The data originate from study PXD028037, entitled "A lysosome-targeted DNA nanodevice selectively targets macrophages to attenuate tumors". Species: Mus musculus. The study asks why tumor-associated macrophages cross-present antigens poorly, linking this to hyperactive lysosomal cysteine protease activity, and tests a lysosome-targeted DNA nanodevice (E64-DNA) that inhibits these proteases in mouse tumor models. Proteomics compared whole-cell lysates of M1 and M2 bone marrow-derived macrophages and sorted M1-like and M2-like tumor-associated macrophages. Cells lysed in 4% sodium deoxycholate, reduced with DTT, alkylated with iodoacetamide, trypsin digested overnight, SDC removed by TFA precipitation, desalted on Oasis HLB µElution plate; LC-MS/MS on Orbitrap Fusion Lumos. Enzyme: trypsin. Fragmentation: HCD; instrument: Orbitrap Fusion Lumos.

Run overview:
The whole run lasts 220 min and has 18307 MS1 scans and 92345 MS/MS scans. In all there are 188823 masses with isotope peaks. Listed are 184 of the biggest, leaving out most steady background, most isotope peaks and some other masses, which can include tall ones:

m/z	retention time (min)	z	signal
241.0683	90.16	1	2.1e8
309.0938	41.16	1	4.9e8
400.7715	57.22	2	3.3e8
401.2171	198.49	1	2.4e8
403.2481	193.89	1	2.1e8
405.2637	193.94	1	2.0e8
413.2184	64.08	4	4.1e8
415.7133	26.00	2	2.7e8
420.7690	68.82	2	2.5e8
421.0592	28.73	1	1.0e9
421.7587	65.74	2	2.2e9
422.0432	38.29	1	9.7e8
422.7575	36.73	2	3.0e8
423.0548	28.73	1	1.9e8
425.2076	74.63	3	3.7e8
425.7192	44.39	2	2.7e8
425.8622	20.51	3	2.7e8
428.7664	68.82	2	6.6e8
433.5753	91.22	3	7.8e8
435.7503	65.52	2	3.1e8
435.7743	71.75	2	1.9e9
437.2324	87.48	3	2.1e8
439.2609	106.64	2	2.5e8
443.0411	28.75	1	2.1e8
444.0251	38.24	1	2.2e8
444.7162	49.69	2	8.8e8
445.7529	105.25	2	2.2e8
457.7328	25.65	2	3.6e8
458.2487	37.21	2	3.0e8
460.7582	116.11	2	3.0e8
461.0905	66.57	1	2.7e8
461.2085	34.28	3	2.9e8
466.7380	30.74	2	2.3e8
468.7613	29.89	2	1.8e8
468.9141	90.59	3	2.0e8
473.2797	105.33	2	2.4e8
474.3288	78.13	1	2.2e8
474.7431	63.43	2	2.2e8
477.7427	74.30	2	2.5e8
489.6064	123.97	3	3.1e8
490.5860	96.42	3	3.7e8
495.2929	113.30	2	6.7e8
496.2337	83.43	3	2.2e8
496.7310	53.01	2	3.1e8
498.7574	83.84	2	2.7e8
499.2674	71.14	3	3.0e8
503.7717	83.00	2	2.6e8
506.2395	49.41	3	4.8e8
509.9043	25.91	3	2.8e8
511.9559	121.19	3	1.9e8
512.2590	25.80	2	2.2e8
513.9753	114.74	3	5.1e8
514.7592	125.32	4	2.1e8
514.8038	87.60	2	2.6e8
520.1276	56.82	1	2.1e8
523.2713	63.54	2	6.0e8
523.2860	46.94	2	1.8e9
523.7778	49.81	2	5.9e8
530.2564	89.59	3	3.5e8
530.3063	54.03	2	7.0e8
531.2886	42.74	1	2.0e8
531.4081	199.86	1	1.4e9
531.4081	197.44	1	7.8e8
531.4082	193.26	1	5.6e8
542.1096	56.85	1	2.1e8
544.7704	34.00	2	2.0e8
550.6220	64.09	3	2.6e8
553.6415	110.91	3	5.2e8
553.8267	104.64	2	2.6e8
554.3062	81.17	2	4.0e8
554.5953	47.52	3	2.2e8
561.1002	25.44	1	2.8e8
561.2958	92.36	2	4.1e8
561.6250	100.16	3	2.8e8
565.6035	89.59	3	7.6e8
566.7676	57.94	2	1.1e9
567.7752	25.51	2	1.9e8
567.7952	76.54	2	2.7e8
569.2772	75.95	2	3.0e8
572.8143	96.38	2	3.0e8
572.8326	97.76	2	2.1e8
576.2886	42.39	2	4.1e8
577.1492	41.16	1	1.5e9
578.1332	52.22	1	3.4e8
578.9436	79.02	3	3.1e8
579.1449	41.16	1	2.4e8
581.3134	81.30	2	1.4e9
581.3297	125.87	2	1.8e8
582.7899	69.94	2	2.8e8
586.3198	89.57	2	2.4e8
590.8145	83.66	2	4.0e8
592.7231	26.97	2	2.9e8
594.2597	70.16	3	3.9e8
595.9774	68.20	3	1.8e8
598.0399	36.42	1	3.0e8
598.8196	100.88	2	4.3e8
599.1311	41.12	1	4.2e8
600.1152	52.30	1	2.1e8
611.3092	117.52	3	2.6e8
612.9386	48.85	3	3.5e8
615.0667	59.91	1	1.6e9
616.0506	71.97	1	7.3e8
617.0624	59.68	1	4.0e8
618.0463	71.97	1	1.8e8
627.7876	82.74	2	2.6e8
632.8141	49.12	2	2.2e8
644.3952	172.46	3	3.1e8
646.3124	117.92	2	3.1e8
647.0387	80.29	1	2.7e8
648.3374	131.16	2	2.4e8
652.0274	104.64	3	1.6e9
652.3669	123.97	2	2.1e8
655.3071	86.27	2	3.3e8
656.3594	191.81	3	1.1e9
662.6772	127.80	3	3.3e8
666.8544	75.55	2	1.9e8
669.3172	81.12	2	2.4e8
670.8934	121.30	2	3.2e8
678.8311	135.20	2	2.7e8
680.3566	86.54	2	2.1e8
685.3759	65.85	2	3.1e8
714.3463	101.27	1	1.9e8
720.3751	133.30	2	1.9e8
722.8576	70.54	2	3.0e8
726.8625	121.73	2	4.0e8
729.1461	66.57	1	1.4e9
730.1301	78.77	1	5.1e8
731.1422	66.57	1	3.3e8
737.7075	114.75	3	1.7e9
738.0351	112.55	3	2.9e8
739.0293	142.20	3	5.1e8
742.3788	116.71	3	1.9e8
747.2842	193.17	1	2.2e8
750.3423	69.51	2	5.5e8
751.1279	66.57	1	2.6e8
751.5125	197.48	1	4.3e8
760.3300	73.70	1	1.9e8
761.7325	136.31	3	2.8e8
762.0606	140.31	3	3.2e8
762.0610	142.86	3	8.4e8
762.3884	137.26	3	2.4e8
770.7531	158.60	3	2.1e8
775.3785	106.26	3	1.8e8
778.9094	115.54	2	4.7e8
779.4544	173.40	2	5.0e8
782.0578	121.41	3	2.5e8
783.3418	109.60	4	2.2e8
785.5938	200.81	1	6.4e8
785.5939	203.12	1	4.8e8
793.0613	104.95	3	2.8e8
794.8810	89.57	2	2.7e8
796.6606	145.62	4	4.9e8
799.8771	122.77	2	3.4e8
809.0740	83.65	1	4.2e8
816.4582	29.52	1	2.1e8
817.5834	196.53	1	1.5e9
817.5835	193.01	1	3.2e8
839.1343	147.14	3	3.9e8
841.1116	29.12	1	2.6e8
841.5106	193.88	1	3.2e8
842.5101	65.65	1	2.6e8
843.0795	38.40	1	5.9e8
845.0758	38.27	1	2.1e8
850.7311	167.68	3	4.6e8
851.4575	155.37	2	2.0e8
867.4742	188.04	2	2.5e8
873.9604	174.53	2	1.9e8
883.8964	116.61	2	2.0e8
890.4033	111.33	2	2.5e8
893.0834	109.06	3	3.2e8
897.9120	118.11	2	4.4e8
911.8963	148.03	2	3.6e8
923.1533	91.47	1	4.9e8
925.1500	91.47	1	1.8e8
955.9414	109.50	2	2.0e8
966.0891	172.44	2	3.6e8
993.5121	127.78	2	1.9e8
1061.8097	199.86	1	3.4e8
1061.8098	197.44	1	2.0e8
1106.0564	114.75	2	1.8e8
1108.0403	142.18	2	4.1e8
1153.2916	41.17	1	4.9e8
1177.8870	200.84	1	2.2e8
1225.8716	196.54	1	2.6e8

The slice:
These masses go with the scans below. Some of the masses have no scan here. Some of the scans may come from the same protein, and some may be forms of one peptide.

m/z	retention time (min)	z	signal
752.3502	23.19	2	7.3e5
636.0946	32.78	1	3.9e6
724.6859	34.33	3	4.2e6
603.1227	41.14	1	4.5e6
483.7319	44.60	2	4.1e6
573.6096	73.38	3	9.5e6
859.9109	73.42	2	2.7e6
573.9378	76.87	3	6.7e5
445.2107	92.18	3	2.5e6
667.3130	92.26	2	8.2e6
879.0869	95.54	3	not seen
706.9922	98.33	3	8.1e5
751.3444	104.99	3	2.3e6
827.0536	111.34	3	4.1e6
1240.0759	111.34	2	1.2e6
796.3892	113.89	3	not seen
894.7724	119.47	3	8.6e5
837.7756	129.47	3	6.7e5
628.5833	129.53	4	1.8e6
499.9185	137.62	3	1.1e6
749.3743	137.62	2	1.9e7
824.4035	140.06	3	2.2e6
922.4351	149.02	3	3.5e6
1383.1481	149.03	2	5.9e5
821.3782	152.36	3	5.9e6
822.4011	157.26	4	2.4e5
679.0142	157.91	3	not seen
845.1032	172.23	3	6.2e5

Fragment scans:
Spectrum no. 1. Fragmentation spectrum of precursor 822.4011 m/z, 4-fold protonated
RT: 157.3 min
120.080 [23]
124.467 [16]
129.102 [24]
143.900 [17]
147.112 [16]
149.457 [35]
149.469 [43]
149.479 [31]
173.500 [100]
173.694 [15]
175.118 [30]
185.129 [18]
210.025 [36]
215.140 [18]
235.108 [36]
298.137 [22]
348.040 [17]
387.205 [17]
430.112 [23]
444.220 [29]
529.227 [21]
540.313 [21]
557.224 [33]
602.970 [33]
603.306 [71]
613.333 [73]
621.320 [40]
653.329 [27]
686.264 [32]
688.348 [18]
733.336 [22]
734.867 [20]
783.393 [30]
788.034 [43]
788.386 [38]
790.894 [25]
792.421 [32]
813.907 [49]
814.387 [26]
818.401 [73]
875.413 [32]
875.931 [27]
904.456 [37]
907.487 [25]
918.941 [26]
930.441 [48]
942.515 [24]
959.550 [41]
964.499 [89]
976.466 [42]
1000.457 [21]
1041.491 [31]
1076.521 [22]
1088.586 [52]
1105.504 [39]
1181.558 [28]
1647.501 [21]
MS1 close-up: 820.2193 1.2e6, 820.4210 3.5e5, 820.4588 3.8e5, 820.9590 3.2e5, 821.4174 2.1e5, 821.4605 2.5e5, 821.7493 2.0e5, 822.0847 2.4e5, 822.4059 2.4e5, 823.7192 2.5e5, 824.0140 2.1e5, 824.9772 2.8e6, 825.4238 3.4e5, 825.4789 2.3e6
Explained peaks:
147.11: y1 +K
907.49: y7
964.50: y8 +G
653.33: b12²⁺
733.34: b13²⁺ +C[Carbamidomethyl]
818.40: b15²⁺ +VA
875.41: b16²⁺ +N
918.94: b17²⁺ +S
976.47: b18²⁺ +D
129.10: y1-H2O
1181.56: b22-NH3²⁺
120.08: imm(F)
Suggested sequence: AAAADHRQELIEC[Carbamidomethyl]VANSDEQLGELFLEEK picked at isotope +1, probability 90%

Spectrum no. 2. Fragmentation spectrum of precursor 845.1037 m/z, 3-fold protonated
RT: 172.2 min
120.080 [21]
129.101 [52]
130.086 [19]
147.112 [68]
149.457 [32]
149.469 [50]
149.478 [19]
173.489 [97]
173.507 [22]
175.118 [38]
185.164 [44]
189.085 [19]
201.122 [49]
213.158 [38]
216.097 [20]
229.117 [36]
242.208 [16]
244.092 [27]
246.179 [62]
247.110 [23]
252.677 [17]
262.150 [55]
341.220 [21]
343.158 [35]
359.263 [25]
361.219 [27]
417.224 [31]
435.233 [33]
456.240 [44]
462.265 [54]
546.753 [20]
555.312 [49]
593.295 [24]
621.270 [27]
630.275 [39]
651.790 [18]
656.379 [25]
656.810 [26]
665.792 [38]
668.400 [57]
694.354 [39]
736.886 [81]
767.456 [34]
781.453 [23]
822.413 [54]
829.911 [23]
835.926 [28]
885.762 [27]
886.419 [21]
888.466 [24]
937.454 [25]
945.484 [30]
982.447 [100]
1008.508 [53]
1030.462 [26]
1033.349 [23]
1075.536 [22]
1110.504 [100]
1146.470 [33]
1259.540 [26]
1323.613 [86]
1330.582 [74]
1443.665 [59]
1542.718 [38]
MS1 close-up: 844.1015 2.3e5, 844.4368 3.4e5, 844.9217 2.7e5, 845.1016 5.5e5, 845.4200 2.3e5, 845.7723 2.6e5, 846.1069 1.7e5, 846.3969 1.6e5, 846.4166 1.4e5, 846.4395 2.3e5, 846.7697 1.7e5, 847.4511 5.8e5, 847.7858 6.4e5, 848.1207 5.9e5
Explained peaks:
175.12: y1 +R
262.15: y2 +S
361.22: y3 +V
462.27: y4 +T
694.35: y6 +TM
822.41: y7 +Q
982.45: y8 +C[Carbamidomethyl]
1110.50: y9 +Q
1323.61: y12 +GGV
213.16: b2 +VL
456.24: b5 +DGA
555.31: b6 +V
668.40: b7 +L
767.46: b8 +V
546.75: y9-H2O²⁺
185.16: a2
244.09: int. DGA
341.22: int. GAVL
343.16: int. DGAV
Suggested sequence: VLDGAVLVLC[Carbamidomethyl]AVGGVQC[Carbamidomethyl]QTMTVSR, probability 99%

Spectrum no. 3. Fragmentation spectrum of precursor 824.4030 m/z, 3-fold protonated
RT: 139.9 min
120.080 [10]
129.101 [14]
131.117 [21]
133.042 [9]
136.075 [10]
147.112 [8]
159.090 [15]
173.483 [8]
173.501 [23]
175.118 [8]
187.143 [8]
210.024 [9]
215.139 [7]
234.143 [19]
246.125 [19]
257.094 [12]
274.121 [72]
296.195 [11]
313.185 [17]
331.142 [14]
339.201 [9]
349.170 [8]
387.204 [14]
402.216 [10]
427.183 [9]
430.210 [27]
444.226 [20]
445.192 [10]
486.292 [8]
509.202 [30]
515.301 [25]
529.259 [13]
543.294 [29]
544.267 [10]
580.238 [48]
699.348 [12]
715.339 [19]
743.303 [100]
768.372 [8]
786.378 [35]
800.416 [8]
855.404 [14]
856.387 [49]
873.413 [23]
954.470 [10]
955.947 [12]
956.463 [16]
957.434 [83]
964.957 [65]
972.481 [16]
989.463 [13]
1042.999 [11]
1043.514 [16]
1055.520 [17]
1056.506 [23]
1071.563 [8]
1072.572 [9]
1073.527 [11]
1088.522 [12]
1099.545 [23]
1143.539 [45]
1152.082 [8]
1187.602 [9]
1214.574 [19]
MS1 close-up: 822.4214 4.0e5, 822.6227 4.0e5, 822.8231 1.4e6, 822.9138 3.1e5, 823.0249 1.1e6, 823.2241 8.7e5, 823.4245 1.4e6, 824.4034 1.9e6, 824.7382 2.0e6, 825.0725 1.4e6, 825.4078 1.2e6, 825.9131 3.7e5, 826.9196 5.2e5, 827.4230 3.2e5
Explained peaks:
147.11: y1 +K
234.14: y2 +S
349.17: y3 +D
509.20: y4 +C[Carbamidomethyl]
580.24: y5 +A
743.30: y6 +Y
856.39: y7 +L
957.43: y8 +T
1056.51: y9 +V
1143.54: y10 +S
1214.57: y11 +A
964.96: y17²⁺
1043.00: y19²⁺ +GV
1099.55: y20²⁺ +L
274.12: b2 +LC[Carbamidomethyl]
387.20: b3 +L
444.23: b4 +G
543.29: b5 +V
1071.56: b10
129.10: y1-H2O
955.95: y17-H2O²⁺
699.35: b13-H2O²⁺
246.13: a2
515.30: a5
187.14: int. TL-CO
215.14: int. TL
313.19: int. PSK
331.14: int. C[Carbamidomethyl]LG
430.21: int. C[Carbamidomethyl]LGV
529.26: int. PSKTD
715.34: int. PSKTDW
133.04: imm(C(cam))
136.08: imm(Y)
159.09: imm(W)
1072.57: b10 iso1
Suggested sequence: LC[Carbamidomethyl]LGVPSKTDWASVTLYAC[Carbamidomethyl]DSK, probability 99%

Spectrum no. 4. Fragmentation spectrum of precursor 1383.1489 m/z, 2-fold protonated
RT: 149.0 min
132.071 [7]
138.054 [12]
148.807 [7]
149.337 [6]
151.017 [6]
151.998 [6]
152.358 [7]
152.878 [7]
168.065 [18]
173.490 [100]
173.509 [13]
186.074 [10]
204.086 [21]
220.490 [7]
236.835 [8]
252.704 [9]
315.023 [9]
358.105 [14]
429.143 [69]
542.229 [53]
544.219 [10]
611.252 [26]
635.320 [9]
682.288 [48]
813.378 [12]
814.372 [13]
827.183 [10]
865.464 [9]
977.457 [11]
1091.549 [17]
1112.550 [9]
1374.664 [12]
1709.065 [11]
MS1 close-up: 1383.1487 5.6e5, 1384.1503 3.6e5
Explained peaks:
865.46: y7
1091.55: y9 +PE
1112.55: y20²⁺
358.11: b3 +C[Pyro-carbamidomethyl]VD
429.14: b4 +A
542.23: b5 +L
813.38: b8 +SAI
977.46: y8-NH3
611.25: b6-H2O
682.29: b7-H2O
Suggested sequence: C[Pyro-carbamidomethyl]VDALSAISVQTATC[Carbamidomethyl]NPEAESQKFR, probability 40%

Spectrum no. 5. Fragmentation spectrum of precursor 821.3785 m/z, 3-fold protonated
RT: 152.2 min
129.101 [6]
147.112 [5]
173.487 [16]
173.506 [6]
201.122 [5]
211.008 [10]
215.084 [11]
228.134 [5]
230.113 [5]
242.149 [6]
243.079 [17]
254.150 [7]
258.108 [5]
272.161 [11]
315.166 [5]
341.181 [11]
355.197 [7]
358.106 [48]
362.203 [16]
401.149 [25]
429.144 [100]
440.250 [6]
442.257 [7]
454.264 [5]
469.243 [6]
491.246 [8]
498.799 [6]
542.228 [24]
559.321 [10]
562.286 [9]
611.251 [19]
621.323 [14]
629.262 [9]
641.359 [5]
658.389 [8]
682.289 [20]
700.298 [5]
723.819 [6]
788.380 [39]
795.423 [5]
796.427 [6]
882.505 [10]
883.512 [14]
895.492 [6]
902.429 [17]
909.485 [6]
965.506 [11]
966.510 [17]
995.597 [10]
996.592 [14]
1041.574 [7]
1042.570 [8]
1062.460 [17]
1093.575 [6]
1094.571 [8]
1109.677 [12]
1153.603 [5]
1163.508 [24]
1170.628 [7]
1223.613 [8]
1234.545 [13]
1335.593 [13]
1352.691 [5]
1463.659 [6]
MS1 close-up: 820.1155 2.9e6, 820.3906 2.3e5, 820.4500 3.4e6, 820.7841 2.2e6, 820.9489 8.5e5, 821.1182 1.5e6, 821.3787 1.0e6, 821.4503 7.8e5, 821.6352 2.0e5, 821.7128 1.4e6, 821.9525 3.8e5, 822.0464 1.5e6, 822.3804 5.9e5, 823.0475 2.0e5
Explained peaks:
147.11: y1 +K
362.20: y3 +SQ
491.25: y4 +E
562.29: y5 +A
788.38: y7 +PE
902.43: y8 +N
1062.46: y9 +C[Carbamidomethyl]
1163.51: y10 +T
1234.55: y11 +A
1335.59: y12 +T
1463.66: y13 +Q
243.08: b2 +C[Pyro-carbamidomethyl]V
358.11: b3 +D
429.14: b4 +A
542.23: b5 +L
629.26: b6 +S
700.30: b7 +A
129.10: y1-H2O
723.82: y13-NH3²⁺
611.25: b6-H2O
682.29: b7-H2O
215.08: a2
401.15: a4
201.12: int. LS
228.13: int. VQ
230.11: int. QT
254.15: int. ALS-H2O
272.16: int. ALS
315.17: int. SVQ
Suggested sequence: C[Pyro-carbamidomethyl]VDALSAISVQTATC[Carbamidomethyl]NPEAESQK, probability 75%

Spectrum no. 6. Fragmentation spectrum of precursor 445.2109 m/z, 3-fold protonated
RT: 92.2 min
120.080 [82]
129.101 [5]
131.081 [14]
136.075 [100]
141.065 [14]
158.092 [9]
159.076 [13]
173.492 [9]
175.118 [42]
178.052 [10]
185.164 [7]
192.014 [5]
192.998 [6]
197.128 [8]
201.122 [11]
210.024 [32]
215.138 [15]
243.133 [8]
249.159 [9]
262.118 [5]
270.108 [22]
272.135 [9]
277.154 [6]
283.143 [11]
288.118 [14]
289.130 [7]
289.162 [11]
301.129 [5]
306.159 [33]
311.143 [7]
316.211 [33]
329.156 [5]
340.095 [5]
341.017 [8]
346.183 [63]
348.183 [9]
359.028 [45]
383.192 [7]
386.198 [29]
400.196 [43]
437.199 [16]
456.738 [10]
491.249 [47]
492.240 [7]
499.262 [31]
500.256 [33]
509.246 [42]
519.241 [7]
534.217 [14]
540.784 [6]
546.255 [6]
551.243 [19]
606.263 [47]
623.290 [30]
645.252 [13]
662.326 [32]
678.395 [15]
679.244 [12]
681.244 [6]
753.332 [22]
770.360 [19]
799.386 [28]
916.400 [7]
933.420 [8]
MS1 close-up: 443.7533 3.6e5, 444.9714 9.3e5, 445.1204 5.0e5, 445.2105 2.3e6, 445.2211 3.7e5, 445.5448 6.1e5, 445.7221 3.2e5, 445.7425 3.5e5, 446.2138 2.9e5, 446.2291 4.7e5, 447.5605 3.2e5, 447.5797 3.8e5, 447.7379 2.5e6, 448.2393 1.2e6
Explained peaks:
175.12: y1 +R
289.16: y2 +N
346.18: y3 +G
509.25: y4 +Y
623.29: y5 +N
770.36: y6 +F
933.42: y7 +Y
159.08: b2 +GT
288.12: b3 +E
158.09: y1-NH3
272.14: y2-NH3
329.16: y3-NH3
606.26: y5-NH3
753.33: y6-NH3
916.40: y7-NH3
141.07: b2-H2O
270.11: b3-H2O
383.19: b4-H2O
546.26: b5-H2O
131.08: a2
215.14: int. EL-CO
243.13: int. EL
249.16: int. LY-CO
262.12: int. FN
277.15: int. LY
120.08: imm(F)
136.08: imm(Y)
Suggested sequence: GTELYFNYGNR, probability 99%
Looks chimeric with: NRLDYHISVQNMMR [z=4] - y2 306.16, y3 437.20, b4 499.26, y4 551.24, b5 662.33, b6 799.39

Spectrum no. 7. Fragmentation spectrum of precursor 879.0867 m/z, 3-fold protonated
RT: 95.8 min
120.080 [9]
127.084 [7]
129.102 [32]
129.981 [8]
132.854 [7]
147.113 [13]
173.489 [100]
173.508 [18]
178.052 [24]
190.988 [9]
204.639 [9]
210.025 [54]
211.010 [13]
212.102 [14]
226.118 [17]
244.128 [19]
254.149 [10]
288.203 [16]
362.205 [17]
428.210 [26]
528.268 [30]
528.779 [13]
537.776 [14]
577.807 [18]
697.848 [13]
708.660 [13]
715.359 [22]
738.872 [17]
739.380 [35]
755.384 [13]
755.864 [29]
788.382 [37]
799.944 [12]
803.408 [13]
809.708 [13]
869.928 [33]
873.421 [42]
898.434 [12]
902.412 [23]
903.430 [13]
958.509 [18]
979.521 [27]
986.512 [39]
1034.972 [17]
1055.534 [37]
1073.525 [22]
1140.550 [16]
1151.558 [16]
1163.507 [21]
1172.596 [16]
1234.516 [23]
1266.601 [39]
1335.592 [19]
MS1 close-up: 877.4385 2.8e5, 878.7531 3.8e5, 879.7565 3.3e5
Explained peaks:
147.11: y1 +K
362.21: y3 +SQ
788.38: y7
902.41: y8 +N
1163.51: y10 +TC[Carbamidomethyl]
1234.52: y11 +A
1335.59: y12 +T
715.36: b6
873.42: b8 +SA
986.51: b9 +I
1073.53: b10 +S
1172.60: b11 +V
129.10: y1-H2O
1151.56: y22-NH3²⁺
428.21: b8-H2O²⁺
1055.53: b10-H2O
528.27: b10-H2O²⁺
577.81: b11-H2O²⁺
Suggested sequence: RC[Carbamidomethyl]VDALSAISVQTATC[Carbamidomethyl]NPEAESQK, probability 99%

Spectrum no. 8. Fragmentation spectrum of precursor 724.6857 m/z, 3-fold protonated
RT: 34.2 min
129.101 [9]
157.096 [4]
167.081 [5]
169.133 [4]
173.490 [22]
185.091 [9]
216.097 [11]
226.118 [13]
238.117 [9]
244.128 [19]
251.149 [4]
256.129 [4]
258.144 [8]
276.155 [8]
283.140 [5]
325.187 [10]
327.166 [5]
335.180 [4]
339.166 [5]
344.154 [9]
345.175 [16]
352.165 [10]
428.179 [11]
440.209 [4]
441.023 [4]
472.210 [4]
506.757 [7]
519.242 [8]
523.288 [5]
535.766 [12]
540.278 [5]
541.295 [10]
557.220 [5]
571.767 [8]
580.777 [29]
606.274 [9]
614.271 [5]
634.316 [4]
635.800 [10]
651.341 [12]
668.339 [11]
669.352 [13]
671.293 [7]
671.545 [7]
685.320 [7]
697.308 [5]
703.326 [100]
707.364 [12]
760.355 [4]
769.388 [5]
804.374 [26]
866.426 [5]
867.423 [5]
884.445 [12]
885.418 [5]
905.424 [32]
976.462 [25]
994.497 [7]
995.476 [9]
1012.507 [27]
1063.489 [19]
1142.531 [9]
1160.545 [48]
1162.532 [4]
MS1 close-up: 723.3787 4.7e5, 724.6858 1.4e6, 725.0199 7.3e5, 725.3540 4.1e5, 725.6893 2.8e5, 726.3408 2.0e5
Explained peaks:
276.16: y2 +EK
519.24: y5 +GAD
606.27: y6 +S
703.33: y7 +P
352.17: y7²⁺
804.37: y8 +T
905.42: y9 +T
976.46: y10 +A
1063.49: y11 +S
1160.55: y12 +P
580.78: y12²⁺
244.13: b2 +DK
345.18: b3 +T
541.30: b5 +PV
669.35: b6 +Q
335.18: b6²⁺
884.45: b8 +SQ
1012.51: b9 +Q
506.76: b9²⁺
634.32: b12²⁺ +PSA
129.10: y1-H2O
258.14: y2-H2O
685.32: y7-H2O
1142.53: y12-H2O
571.77: y12-H2O²⁺
635.80: y13-H2O²⁺
226.12: b2-H2O
327.17: b3-H2O
523.29: b5-H2O
651.34: b6-H2O
866.43: b8-H2O
867.42: b8-NH3
994.50: b9-H2O
995.48: b9-NH3
157.10: int. PS-CO
167.08: int. PS-H2O
185.09: int. PS
216.10: int. QS
238.12: int. PSA-H2O
256.13: int. PSA
325.19: int. PVQ
344.15: int. QSQ
428.18: int. PSGAD
540.28: int. PVQSQ
557.22: int. PSGADE
668.34: int. PVQSQQ
Suggested sequence: DKTPVQSQQPSATTPSGADEK, probability 99%

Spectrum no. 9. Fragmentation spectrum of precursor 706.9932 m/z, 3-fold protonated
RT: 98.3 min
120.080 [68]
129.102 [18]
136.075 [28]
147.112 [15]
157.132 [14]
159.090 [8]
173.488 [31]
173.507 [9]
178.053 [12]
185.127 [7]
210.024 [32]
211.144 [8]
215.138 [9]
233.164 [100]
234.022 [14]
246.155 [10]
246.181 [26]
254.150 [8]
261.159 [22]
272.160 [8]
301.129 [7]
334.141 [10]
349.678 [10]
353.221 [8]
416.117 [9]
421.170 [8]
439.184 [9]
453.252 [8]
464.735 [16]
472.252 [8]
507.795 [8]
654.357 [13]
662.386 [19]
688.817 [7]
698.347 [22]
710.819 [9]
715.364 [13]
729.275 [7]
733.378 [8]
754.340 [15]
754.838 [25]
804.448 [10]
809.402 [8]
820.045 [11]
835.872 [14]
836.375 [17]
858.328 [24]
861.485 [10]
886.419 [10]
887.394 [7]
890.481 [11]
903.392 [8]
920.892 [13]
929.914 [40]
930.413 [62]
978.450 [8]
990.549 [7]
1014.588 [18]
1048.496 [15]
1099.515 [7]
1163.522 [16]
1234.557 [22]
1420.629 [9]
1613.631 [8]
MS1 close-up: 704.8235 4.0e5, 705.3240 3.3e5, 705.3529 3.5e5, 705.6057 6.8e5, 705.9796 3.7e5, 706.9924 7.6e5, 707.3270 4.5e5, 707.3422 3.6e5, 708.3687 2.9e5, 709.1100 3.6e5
Explained peaks:
147.11: y1 +K
246.18: y2 +V
733.38: y6
1048.50: y9 +AED
1163.52: y10 +D
1234.56: y11 +A
1420.63: y12 +W
710.82: y12²⁺
754.34: y13²⁺ +S
835.87: y14²⁺ +Y
929.91: y16²⁺ +ST
261.16: b2 +FI
836.38: b14²⁺
129.10: y1-H2O
715.36: y6-H2O
920.89: y16-H2O²⁺
233.16: a2
439.18: int. STYS
120.08: imm(F)
136.08: imm(Y)
159.09: imm(W)
754.84: y13²⁺ iso1
930.41: y16²⁺ iso1
Suggested sequence: FISTYSWADAEDERSDVK, probability 99%

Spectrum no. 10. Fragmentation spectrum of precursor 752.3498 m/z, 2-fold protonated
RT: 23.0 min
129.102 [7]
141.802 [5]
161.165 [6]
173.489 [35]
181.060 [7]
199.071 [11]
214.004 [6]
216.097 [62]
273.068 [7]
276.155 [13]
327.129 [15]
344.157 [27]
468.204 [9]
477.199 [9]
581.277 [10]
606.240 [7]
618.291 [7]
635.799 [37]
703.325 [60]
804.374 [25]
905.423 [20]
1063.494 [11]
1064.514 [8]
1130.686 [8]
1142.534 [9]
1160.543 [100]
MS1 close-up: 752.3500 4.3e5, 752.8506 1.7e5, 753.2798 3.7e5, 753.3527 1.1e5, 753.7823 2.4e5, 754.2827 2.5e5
Relative to scan 8, the neutral mass is about 668.35 Da lighter. Recurring here: that scan's y2, y7, y8, y9, y11 and y12. Shifted by that mass: that scan's b8 to 216.10 (b2 here), b9 to 344.16 (b3 here).
Explained peaks:
276.16: y2 +EK
703.33: y7
804.37: y8 +T
905.42: y9 +T
1063.49: y11 +SA
1160.54: y12 +P
216.10: b2 +SQ
344.16: b3 +Q
129.10: y1-H2O
1142.53: y12-H2O
635.80: y13-H2O²⁺
199.07: b2-NH3
327.13: b3-NH3
Suggested sequence: SQQPSATTPSGADEK, probability 99%

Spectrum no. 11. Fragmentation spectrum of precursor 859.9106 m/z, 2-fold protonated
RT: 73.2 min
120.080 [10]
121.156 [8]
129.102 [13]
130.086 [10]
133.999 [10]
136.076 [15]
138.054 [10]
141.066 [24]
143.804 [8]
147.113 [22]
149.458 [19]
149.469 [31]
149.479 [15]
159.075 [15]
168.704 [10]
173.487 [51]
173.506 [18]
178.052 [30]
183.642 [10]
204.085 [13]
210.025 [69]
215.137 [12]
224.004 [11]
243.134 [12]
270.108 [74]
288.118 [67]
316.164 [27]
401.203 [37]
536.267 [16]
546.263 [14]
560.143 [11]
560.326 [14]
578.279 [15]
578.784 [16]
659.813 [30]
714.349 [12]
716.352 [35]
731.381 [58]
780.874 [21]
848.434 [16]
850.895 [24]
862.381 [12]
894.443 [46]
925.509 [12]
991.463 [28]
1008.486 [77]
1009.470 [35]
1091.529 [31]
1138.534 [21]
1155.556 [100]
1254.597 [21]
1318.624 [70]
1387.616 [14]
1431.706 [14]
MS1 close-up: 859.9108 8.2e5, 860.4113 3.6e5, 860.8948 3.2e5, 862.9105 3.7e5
Compared with scan 6, the neutral mass is about 385.20 Da heavier. The peaks in common include that scan's b2 and b3. Moved by the same mass: that scan's y3 to 731.38 (y6 here), y4 to 894.44 (y7 here), y5 to 1008.49 (y8 here), y6 to 1155.56 (y9 here), y7 to 1318.62 (y10 here).
Explained peaks:
147.11: y1 +K
731.38: y6
894.44: y7 +Y
1008.49: y8 +N
1155.56: y9 +F
578.28: y9²⁺
1318.62: y10 +Y
659.81: y10²⁺
1431.71: y11 +L
716.35: y11²⁺
780.87: y12²⁺ +E
159.08: b2 +GT
288.12: b3 +E
401.20: b4 +L
129.10: y1-H2O
130.09: y1-NH3
714.35: y6-NH3
991.46: y8-NH3
1138.53: y9-NH3
141.07: b2-H2O
270.11: b3-H2O
546.26: b5-H2O
850.90: parent-H2O²⁺
215.14: int. EL-CO
243.13: int. EL
120.08: imm(F)
136.08: imm(Y)
578.78: y9²⁺ iso1
Suggested sequence: GTELYFNYGNRQEK, probability 99%

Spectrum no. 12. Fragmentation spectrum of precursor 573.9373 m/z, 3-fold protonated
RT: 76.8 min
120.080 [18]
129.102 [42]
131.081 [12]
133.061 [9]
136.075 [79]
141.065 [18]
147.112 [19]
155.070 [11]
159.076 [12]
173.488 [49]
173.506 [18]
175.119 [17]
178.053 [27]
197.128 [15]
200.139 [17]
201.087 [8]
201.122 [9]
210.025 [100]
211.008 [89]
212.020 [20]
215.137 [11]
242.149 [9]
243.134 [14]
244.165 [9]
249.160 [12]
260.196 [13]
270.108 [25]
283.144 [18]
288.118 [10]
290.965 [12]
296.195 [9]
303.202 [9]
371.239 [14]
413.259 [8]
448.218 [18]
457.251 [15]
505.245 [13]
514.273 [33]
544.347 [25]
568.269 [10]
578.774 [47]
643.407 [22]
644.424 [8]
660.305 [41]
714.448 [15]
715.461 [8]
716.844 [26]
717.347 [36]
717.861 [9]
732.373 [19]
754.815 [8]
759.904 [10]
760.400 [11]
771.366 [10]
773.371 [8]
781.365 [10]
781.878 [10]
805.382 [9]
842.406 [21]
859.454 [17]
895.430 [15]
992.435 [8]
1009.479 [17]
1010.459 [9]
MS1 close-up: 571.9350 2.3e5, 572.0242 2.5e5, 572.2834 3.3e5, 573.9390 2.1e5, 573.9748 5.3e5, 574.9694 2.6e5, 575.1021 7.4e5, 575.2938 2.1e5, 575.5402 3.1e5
Compared with scan 11, this peptide measures about 0.98 Da heavier. The peaks in common include that scan's b2, b3 and y1. Shifted by that mass, divided by the ion's charge: that scan's y6 to 732.37, y7 to 895.43, y8 to 1009.48, y9²⁺ to 578.77, y10²⁺ to 660.31.
Explained peaks:
147.11: y1 +K
732.37: y6
895.43: y7 +Y
448.22: y7²⁺
1009.48: y8 +N
505.25: y8²⁺
578.77: y9²⁺ +F
660.31: y10²⁺ +Y
716.84: y11²⁺ +L
781.37: y12²⁺ +E
159.08: b2 +GT
288.12: b3 +E
129.10: y1-H2O
992.44: y8-NH3
141.07: b2-H2O
270.11: b3-H2O
131.08: a2
568.27: parent-NH3³⁺
120.08: imm(F)
136.08: imm(Y)
717.35: y11²⁺ iso1
Suggested sequence: GTELYFNYGN[Deamidated]RQEK, probability 85%; or GTELYFNYGNRQ[Deamidated]EK, probability 5%
The site of the modification is ambiguous.

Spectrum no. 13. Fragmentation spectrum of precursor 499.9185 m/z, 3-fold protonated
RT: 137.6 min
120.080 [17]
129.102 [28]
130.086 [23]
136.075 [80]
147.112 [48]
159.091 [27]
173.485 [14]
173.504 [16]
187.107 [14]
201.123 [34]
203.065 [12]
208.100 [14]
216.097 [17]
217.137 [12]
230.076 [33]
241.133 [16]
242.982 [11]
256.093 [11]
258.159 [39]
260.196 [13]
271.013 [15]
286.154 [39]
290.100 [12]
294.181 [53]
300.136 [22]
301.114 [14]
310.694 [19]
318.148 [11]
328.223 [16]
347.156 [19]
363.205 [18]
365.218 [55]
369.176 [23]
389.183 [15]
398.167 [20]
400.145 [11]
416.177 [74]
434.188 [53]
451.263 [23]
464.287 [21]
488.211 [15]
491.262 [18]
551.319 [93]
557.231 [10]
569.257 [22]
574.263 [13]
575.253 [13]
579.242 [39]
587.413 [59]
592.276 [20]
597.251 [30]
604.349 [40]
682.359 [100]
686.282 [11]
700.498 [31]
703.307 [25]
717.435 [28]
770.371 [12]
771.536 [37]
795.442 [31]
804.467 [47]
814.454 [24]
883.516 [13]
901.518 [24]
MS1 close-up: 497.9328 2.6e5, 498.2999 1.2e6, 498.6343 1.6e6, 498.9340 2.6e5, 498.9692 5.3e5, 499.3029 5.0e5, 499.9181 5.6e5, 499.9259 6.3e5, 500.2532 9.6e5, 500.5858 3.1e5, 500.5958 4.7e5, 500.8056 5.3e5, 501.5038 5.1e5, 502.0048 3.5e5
Explained peaks:
147.11: y1 +K
294.18: y2 +F
365.22: y3 +A
464.29: y4 +V
551.32: y5 +S
682.36: y6 +M
795.44: y7 +I
286.15: b2 +WV
488.21: b4 +SD
575.25: b5 +S
703.31: b6 +Q
129.10: y1-H2O
130.09: y1-NH3
557.23: b5-H2O
686.28: b6-NH3
258.16: a2
290.10: int. SDS
300.14: int. MSV-H2O
318.15: int. MSV
389.18: int. MSVA
120.08: imm(F)
159.09: imm(W)
Suggested sequence: WVSDSQIMSVAFK, probability 99%

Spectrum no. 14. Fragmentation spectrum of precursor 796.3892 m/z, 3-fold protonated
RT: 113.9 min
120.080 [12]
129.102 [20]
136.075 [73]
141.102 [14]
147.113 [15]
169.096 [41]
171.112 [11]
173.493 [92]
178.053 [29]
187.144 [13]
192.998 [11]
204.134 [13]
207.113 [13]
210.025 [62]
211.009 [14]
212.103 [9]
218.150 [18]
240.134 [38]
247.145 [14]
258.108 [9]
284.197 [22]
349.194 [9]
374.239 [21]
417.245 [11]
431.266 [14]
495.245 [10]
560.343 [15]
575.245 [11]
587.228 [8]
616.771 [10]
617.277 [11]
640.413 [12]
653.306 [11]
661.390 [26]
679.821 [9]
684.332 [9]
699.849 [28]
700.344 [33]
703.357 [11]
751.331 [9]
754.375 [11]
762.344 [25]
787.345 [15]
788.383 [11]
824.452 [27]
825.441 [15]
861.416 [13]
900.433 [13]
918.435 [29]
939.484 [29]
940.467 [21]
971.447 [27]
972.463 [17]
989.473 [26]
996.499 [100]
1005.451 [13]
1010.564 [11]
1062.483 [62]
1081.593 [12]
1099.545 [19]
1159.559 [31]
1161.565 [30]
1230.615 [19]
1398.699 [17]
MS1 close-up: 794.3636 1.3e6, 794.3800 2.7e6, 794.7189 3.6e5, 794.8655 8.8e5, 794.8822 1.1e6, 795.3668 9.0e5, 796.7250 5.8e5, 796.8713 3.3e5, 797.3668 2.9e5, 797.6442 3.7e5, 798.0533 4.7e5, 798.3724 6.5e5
Explained peaks:
147.11: y1 +K
218.15: y2 +A
374.24: y4 +GV
560.34: y6 +SV
661.39: y7 +T
824.45: y8 +Y
939.48: y9 +D
996.50: y10 +G
1159.56: y11 +Y
1230.62: y12 +A
1398.70: y14 +PA
699.85: y14²⁺
617.28: b7
918.44: b10 +TSL
989.47: b11 +A
129.10: y1-H2O
212.10: b3-H2O
787.35: b9-H2O
900.43: b10-H2O
971.45: b11-H2O
972.46: b11-NH3
141.10: int. AP-CO
169.10: int. AP
171.11: int. VA
240.13: int. APA
575.25: int. PAAYGD
136.08: imm(Y)
Suggested sequence: AASAMQGTSLAPAAYGDYTSVGVAK, probability 99%

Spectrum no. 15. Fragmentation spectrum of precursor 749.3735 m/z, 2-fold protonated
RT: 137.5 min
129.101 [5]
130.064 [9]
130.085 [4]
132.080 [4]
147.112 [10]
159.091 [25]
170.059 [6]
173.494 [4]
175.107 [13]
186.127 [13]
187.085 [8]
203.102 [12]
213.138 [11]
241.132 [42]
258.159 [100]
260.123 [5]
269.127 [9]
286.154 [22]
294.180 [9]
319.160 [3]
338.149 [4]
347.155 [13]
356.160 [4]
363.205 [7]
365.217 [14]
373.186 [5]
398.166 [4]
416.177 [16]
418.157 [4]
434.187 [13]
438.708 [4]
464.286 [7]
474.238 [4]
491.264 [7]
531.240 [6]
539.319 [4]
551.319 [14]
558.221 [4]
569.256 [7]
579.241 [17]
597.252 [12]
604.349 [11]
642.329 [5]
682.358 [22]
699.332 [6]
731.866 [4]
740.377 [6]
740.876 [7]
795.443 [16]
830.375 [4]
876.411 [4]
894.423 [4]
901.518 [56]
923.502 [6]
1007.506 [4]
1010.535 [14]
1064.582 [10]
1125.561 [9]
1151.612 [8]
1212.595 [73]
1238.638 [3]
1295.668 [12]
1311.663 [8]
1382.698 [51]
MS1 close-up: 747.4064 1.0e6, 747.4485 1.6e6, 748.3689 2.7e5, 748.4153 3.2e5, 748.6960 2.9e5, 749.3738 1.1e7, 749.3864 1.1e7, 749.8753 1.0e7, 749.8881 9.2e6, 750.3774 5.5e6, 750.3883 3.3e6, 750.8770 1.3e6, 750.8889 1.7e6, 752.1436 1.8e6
Same neutral mass as scan 13, in a different charge state and at about the same time. Shared peaks include scan 13's b2, y1, y2, y3, y4, y5, y6 and y7.
Explained peaks:
147.11: y1 +K
294.18: y2 +F
365.22: y3 +A
464.29: y4 +V
551.32: y5 +S
682.36: y6 +M
795.44: y7 +I
923.50: y8 +Q
1010.54: y9 +S
1125.56: y10 +D
1212.60: y11 +S
1311.66: y12 +V
286.15: b2 +WV
373.19: b3 +S
129.10: y1-H2O
130.09: y1-NH3
258.16: a2
418.16: int. SDSQ
159.09: imm(W)
Suggested sequence: WVSDSQIMSVAFK, probability 99%

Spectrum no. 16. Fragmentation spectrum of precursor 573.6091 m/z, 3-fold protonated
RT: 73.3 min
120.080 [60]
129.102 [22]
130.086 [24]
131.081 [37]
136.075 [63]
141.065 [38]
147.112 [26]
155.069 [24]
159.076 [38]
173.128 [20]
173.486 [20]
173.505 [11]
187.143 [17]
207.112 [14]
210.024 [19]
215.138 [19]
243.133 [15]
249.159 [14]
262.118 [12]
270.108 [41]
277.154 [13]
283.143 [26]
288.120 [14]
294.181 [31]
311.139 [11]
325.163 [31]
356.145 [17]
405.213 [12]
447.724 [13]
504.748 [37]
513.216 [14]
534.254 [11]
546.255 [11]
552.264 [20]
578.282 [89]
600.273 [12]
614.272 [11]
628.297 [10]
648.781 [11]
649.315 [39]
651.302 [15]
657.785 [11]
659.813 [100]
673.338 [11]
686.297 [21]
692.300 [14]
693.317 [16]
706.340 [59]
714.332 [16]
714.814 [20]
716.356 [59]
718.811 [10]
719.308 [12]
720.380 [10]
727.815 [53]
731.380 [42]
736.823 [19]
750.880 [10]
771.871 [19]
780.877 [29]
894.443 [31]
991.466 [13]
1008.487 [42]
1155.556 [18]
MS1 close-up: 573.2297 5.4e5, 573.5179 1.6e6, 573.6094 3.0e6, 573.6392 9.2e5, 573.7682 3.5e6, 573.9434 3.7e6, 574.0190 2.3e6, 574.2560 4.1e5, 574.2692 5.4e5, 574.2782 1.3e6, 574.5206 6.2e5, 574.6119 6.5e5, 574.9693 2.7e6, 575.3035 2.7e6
Same neutral mass as scan 11, at another charge and at about the same time. Shared peaks include scan 11's y6, y7, y8, y9, y9²⁺, y10²⁺, y11²⁺ and y12²⁺.
Explained peaks:
147.11: y1 +K
731.38: y6
894.44: y7 +Y
447.72: y7²⁺
1008.49: y8 +N
504.75: y8²⁺
1155.56: y9 +F
578.28: y9²⁺
659.81: y10²⁺ +Y
716.36: y11²⁺ +L
780.88: y12²⁺ +E
159.08: b2 +GT
288.12: b3 +E
129.10: y1-H2O
130.09: y1-NH3
991.47: y8-NH3
651.30: y10-NH3²⁺
771.87: y12-H2O²⁺
141.07: b2-H2O
270.11: b3-H2O
546.26: b5-H2O
131.08: a2
215.14: int. EL-CO
243.13: int. EL
249.16: int. LY-CO
262.12: int. FN
277.15: int. LY
283.14: int. YF-CO
311.14: int. YF
120.08: imm(F)
136.08: imm(Y)
Suggested sequence: GTELYFNYGNRQEK, probability 99%

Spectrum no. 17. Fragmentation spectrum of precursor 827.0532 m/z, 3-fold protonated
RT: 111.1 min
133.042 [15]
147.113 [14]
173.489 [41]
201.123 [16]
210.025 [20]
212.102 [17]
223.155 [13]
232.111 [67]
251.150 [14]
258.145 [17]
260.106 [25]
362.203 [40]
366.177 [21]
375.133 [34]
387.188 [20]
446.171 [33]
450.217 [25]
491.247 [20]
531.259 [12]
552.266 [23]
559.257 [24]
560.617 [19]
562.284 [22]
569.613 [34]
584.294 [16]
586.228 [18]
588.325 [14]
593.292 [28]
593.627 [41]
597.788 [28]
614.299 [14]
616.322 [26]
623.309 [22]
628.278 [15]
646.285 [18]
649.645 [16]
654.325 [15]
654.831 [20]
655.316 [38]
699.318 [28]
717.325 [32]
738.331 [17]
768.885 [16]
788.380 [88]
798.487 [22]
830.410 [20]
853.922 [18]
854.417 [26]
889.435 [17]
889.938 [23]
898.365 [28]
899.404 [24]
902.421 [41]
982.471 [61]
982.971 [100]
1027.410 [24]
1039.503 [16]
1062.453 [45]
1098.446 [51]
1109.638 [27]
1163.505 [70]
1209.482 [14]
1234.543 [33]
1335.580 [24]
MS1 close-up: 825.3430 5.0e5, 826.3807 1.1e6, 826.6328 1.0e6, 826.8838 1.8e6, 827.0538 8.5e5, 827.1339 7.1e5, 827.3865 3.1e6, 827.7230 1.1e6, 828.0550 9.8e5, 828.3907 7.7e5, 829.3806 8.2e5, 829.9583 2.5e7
Against scan 7, the neutral mass is about 156.10 Da lighter. Shared peaks include that scan's y1, y3, y7, y8, y10, y11 and y12. Shifted by that mass: that scan's b6 to 559.26 (b5 here), b8 to 717.33 (b7 here), b9 to 830.41 (b8 here).
Explained peaks:
147.11: y1 +K
362.20: y3 +SQ
491.25: y4 +E
562.28: y5 +A
788.38: y7 +PE
902.42: y8 +N
1062.45: y9 +C[Carbamidomethyl]
1163.51: y10 +T
1234.54: y11 +A
1335.58: y12 +T
260.11: b2 +C[Carbamidomethyl]V
375.13: b3 +D
446.17: b4 +A
559.26: b5 +L
646.29: b6 +S
717.33: b7 +A
830.41: b8 +I
258.15: y2-NH3
628.28: b6-H2O
699.32: b7-H2O
133.04: a1
232.11: a2
531.26: a5
201.12: int. LS
212.10: int. NP
387.19: int. DALS
Suggested sequence: C[Carbamidomethyl]VDALSAISVQTATC[Carbamidomethyl]NPEAESQK, probability 99%
Looks chimeric with: HIDIHPENTHILDGNAADLQAEC[Carbamidomethyl]DAFEEK [z=4] - b2 251.15, b3 366.18, y4 552.27, b5 616.32, y6 738.33, y7 898.37, y8 1027.41, y9 1098.45

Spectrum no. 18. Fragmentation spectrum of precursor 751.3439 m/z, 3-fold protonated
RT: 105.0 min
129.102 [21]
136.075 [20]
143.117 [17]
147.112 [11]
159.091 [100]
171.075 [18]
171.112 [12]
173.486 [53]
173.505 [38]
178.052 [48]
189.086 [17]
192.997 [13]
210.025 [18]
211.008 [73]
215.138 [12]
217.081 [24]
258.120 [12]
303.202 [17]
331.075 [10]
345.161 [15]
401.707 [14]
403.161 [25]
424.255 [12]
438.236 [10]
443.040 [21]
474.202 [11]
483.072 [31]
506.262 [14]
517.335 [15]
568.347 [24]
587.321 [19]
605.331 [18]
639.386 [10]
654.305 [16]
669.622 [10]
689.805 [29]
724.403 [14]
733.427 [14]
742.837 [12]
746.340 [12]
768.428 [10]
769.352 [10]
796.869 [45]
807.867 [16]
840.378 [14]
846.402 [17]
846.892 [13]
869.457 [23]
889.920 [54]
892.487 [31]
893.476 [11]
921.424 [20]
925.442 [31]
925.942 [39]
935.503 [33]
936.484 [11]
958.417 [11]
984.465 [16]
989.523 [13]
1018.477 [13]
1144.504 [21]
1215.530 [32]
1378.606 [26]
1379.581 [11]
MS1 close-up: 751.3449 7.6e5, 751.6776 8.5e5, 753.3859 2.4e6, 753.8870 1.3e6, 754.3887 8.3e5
Explained peaks:
147.11: y1 +K
438.24: y3 +YQ
654.31: y5 +SE
984.47: y8 +DSK
1144.50: y9 +C[Carbamidomethyl]
1215.53: y10 +A
1378.61: y11 +Y
689.81: y11²⁺
746.34: y12²⁺ +L
796.87: y13²⁺ +T
846.40: y14²⁺ +V
889.92: y15²⁺ +S
925.44: y16²⁺ +A
1018.48: y17²⁺ +W
217.08: b2 +TD
403.16: b3 +W
474.20: b4 +A
129.10: y1-H2O
189.09: a2
136.08: imm(Y)
159.09: imm(W)
925.94: y16²⁺ iso1
Suggested sequence: TDWASVTLYAC[Carbamidomethyl]DSKSEYQK, probability 99%

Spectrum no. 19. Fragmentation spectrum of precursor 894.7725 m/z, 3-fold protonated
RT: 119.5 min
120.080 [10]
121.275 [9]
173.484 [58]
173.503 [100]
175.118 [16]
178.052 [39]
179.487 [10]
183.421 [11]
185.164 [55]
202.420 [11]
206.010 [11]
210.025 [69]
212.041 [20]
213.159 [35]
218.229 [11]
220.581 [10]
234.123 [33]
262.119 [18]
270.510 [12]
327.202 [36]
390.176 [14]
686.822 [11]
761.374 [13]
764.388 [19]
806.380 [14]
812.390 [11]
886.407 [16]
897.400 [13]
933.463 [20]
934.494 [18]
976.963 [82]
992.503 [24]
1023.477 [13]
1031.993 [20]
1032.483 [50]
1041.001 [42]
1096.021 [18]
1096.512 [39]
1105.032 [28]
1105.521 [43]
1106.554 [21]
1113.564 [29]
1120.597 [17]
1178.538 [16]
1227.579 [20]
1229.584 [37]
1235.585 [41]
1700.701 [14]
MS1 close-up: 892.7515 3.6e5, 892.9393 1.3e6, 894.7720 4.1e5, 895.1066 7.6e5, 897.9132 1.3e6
Explained peaks:
175.12: y1 +R
764.39: y6
992.50: y8 +EV
1120.60: y9 +K
761.37: y13²⁺
933.46: y16²⁺ +ENT
976.96: y17²⁺ +S
1041.00: y18²⁺ +Q
1105.03: y19²⁺ +Q
1178.54: y20²⁺ +F
1235.59: y21²⁺ +N
213.16: b2 +LV
327.20: b3 +N
1031.99: y18-H2O²⁺
1032.48: y18-NH3²⁺
1096.02: y19-H2O²⁺
1096.51: y19-NH3²⁺
185.16: a2
234.12: int. NF-CO
262.12: int. NF
390.18: int. NFQ
120.08: imm(F)
Suggested sequence: LVNFQQSENTSANEKEVEAEFLR, probability 99%

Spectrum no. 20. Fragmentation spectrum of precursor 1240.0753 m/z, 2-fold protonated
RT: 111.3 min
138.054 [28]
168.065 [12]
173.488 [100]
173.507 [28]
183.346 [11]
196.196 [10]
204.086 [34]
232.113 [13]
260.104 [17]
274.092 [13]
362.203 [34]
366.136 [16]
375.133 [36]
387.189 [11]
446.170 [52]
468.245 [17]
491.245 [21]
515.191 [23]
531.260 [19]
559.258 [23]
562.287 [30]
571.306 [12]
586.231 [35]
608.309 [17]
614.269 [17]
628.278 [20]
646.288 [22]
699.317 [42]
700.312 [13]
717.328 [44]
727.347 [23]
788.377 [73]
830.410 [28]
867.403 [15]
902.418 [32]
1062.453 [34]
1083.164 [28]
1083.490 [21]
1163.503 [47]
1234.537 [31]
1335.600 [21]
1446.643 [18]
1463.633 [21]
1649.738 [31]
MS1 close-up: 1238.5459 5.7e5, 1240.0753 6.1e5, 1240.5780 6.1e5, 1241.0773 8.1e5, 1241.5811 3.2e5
The same neutral mass as scan 17, in a different charge state and at about the same time. Recurring here: scan 17's y4, y5, y7, y8, y9, y10, y11 and y12.
Explained peaks:
362.20: y3 +SQK
491.25: y4 +E
562.29: y5 +A
788.38: y7 +PE
902.42: y8 +N
1062.45: y9 +C[Carbamidomethyl]
1163.50: y10 +T
1234.54: y11 +A
1335.60: y12 +T
1463.63: y13 +Q
1649.74: y15 +SV
260.10: b2 +C[Carbamidomethyl]V
375.13: b3 +D
446.17: b4 +A
559.26: b5 +L
646.29: b6 +S
717.33: b7 +A
830.41: b8 +I
1446.64: y13-NH3
628.28: b6-H2O
699.32: b7-H2O
232.11: a2
531.26: a5
387.19: int. DALS
Suggested sequence: C[Carbamidomethyl]VDALSAISVQTATC[Carbamidomethyl]NPEAESQK, probability 99%

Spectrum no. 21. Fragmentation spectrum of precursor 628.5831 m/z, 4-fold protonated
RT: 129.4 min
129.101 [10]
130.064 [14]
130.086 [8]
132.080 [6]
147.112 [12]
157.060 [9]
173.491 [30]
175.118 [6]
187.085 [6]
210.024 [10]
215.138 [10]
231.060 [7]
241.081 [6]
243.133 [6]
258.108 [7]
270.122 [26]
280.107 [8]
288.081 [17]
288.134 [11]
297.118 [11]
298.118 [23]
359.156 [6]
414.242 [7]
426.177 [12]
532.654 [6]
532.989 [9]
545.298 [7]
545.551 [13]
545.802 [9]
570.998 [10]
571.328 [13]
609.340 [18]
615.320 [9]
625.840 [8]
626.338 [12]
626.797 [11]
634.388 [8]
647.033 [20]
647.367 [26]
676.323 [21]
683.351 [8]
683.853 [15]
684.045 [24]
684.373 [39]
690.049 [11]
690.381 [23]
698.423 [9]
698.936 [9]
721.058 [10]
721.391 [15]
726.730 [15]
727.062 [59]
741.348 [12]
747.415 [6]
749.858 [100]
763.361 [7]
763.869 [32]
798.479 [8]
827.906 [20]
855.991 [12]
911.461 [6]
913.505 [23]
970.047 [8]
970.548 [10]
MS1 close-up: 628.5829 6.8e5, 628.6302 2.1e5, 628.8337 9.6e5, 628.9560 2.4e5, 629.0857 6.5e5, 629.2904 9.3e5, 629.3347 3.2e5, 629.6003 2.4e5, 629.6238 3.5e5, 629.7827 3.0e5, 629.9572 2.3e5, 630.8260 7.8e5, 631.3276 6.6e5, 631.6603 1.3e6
Explained peaks:
147.11: y1 +K
634.39: y11²⁺
798.48: y14²⁺ +AEK
532.65: y14³⁺
855.99: y15²⁺ +D
571.00: y15³⁺
913.51: y16²⁺ +D
609.34: y16³⁺
970.05: y17²⁺ +L
647.03: y17³⁺
690.05: y18³⁺ +E
129.10: y1-H2O
130.09: y1-NH3
298.12: b2-H2O
426.18: b3-H2O
288.13: a2
532.99: y14³⁺ iso1
571.33: y15³⁺ iso1
647.37: y17³⁺ iso1
690.38: y18³⁺ iso1
970.55: y17²⁺ iso1
Suggested sequence: EWQELDDAEKAQREPLLTLVK, probability 90%

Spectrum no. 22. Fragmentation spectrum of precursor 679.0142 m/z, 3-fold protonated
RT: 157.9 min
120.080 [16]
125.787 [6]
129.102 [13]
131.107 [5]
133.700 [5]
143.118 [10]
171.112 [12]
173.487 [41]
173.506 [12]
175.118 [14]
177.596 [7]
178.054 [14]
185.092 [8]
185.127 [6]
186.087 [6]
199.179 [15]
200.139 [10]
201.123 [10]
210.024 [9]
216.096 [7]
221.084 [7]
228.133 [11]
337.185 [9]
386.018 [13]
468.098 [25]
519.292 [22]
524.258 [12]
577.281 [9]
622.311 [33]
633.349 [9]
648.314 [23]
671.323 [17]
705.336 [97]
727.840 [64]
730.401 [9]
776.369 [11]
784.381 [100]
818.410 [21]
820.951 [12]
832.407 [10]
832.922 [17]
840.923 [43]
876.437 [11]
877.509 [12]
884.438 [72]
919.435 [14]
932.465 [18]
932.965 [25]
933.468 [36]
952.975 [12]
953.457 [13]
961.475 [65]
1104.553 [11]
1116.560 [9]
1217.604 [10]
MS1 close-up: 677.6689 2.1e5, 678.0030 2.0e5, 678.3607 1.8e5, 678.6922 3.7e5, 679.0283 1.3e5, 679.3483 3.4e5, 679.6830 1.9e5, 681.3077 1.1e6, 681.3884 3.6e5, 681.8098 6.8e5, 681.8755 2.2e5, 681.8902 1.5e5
Explained peaks:
175.12: y1 +R
577.28: y4 +EC[Carbamidomethyl]L
648.31: y5 +A
705.34: y6 +G
818.41: y7 +L
932.47: y8 +N
727.84: y13²⁺
784.38: y14²⁺ +L
840.92: y15²⁺ +I
884.44: y16²⁺ +S
932.97: y17²⁺ +P
622.31: y17³⁺
961.48: y18²⁺ +G
171.11: b2 +IG
1217.60: b12
832.41: y15-NH3²⁺
337.19: b4-H2O
143.12: a2
185.09: int. PS
185.13: int. LA
186.09: int. AN
200.14: int. LN-CO
201.12: int. SI
228.13: int. LN
933.47: y17²⁺ iso1
Suggested sequence: IGPSILNSDLANLGAEC[Carbamidomethyl]LR plus a sodium ion in place of a proton (+21.982 Da), site not determined, probability 90%

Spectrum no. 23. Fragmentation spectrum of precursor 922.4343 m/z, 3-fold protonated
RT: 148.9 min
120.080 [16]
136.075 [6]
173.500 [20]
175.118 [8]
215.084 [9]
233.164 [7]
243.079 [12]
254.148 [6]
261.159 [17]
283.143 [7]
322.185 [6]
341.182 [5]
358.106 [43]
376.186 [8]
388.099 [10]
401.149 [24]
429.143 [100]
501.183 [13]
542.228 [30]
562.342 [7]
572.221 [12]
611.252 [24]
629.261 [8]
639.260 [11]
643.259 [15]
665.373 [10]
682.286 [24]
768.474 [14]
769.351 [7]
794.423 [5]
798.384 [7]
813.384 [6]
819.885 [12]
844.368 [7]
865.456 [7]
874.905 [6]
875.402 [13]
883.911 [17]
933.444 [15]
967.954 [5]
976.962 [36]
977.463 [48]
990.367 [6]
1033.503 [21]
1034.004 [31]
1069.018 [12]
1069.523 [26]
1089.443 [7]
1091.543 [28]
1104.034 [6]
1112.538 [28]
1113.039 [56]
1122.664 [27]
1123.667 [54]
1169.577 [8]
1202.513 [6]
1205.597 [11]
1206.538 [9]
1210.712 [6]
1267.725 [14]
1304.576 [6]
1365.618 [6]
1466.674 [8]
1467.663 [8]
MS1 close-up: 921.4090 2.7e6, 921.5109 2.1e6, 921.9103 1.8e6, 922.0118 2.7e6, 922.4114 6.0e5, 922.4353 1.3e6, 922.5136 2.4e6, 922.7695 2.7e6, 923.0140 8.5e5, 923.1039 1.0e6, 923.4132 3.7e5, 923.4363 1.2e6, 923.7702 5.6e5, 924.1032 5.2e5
Explained peaks:
175.12: y1 +R
322.19: y2 +F
665.37: y5 +SQK
794.42: y6 +E
865.46: y7 +A
1091.54: y9 +PE
1205.60: y10 +N
1365.62: y11 +C[Carbamidomethyl]
1466.67: y12 +T
769.35: y13²⁺ +A
819.89: y14²⁺ +T
883.91: y15²⁺ +Q
933.44: y16²⁺ +V
976.96: y17²⁺ +S
1033.50: y18²⁺ +I
1069.02: y19²⁺ +A
1112.54: y20²⁺ +S
243.08: b2 +C[Pyro-carbamidomethyl]V
358.11: b3 +D
429.14: b4 +A
542.23: b5 +L
629.26: b6 +S
813.38: b8 +AI
977.46: y8-NH3
874.91: y15-H2O²⁺
875.40: y15-NH3²⁺
967.95: y17-H2O²⁺
1104.03: y20-NH3²⁺
611.25: b6-H2O
682.29: b7-H2O
215.08: a2
401.15: a4
120.08: imm(F)
1034.00: y18²⁺ iso1
1069.52: y19²⁺ iso1
1113.04: y20²⁺ iso1
Suggested sequence: C[Pyro-carbamidomethyl]VDALSAISVQTATC[Carbamidomethyl]NPEAESQKFR, probability 75%

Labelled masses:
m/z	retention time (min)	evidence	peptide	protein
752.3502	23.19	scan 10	SQQPSATTPSGADEK	Psmd2
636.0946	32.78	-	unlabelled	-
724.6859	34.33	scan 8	DKTPVQSQQPSATTPSGADEK	Psmd2
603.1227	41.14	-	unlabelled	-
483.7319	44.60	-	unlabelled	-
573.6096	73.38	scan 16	GTELYFNYGNRQEK	Mrc1
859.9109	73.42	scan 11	GTELYFNYGNRQEK	Mrc1
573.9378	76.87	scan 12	GTELYFNYGN[Deamidated]RQEK (site uncertain)	Mrc1
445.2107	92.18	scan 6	GTELYFNYGNR	Mrc1
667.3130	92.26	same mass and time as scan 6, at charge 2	GTELYFNYGNR	Mrc1
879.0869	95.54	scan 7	RC[Carbamidomethyl]VDALSAISVQTATC[Carbamidomethyl]NPEAESQK	Mrc1
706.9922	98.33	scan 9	FISTYSWADAEDERSDVK	Irag2
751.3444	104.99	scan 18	TDWASVTLYAC[Carbamidomethyl]DSKSEYQK	Mrc1
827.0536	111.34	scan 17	C[Carbamidomethyl]VDALSAISVQTATC[Carbamidomethyl]NPEAESQK	Mrc1
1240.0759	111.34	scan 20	C[Carbamidomethyl]VDALSAISVQTATC[Carbamidomethyl]NPEAESQK	Mrc1
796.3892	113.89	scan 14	AASAMQGTSLAPAAYGDYTSVGVAK	Irag2
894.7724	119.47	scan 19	LVNFQQSENTSANEKEVEAEFLR	Irag2
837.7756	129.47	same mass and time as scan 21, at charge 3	EWQELDDAEKAQREPLLTLVK	Psmd2
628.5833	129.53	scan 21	EWQELDDAEKAQREPLLTLVK	Psmd2
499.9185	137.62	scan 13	WVSDSQIMSVAFK	Mrc1
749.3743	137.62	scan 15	WVSDSQIMSVAFK	Mrc1
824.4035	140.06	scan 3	LC[Carbamidomethyl]LGVPSKTDWASVTLYAC[Carbamidomethyl]DSK	Mrc1
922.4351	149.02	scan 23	C[Pyro-carbamidomethyl]VDALSAISVQTATC[Carbamidomethyl]NPEAESQKFR (uncertain)	Mrc1, if the peptide is right
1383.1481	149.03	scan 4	C[Pyro-carbamidomethyl]VDALSAISVQTATC[Carbamidomethyl]NPEAESQKFR (only a guess)	Mrc1, if the peptide is right
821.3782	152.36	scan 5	C[Pyro-carbamidomethyl]VDALSAISVQTATC[Carbamidomethyl]NPEAESQK (uncertain)	Mrc1, if the peptide is right
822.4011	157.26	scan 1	AAAADHRQELIEC[Carbamidomethyl]VANSDEQLGELFLEEK picked at isotope +1	Gfm1
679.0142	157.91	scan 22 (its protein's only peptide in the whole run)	IGPSILNSDLANLGAEC[Carbamidomethyl]LR with a sodium ion in place of a proton (+21.982 Da) (unlocalised)	Rpe (rests on one peptide)
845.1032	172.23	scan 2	VLDGAVLVLC[Carbamidomethyl]AVGGVQC[Carbamidomethyl]QTMTVSR	Gfm1

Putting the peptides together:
- Scans 1 and 2: 2 peptides of Elongation factor G, mitochondrial (Gfm1, Q8K0D5). These scans cover residues 138-161 and 245-273 of its 751 residues.
- Scans 3, 6, 7, 11, 12, 13, 15, 16, 17, 18 and 20: 7 peptides of Macrophage mannose receptor 1 (Mrc1, Q61830). These scans cover residues 34-57, 60-99 and 112-125 of its 1456 residues. Scans 4, 5 and 23 may belong here too.
- Scans 8, 10 and 21: 3 peptides of 26S proteasome non-ATPase regulatory subunit 2 (Psmd2, Q8VDM4). These scans cover residues 7-27 and 169-189 of its 908 residues.
- Scans 9, 14 and 19: 3 peptides of Inositol 1,4,5-triphosphate receptor associated 2 (Irag2, Q60664). These scans cover residues 116-140, 178-200 and 406-423 of its 539 residues.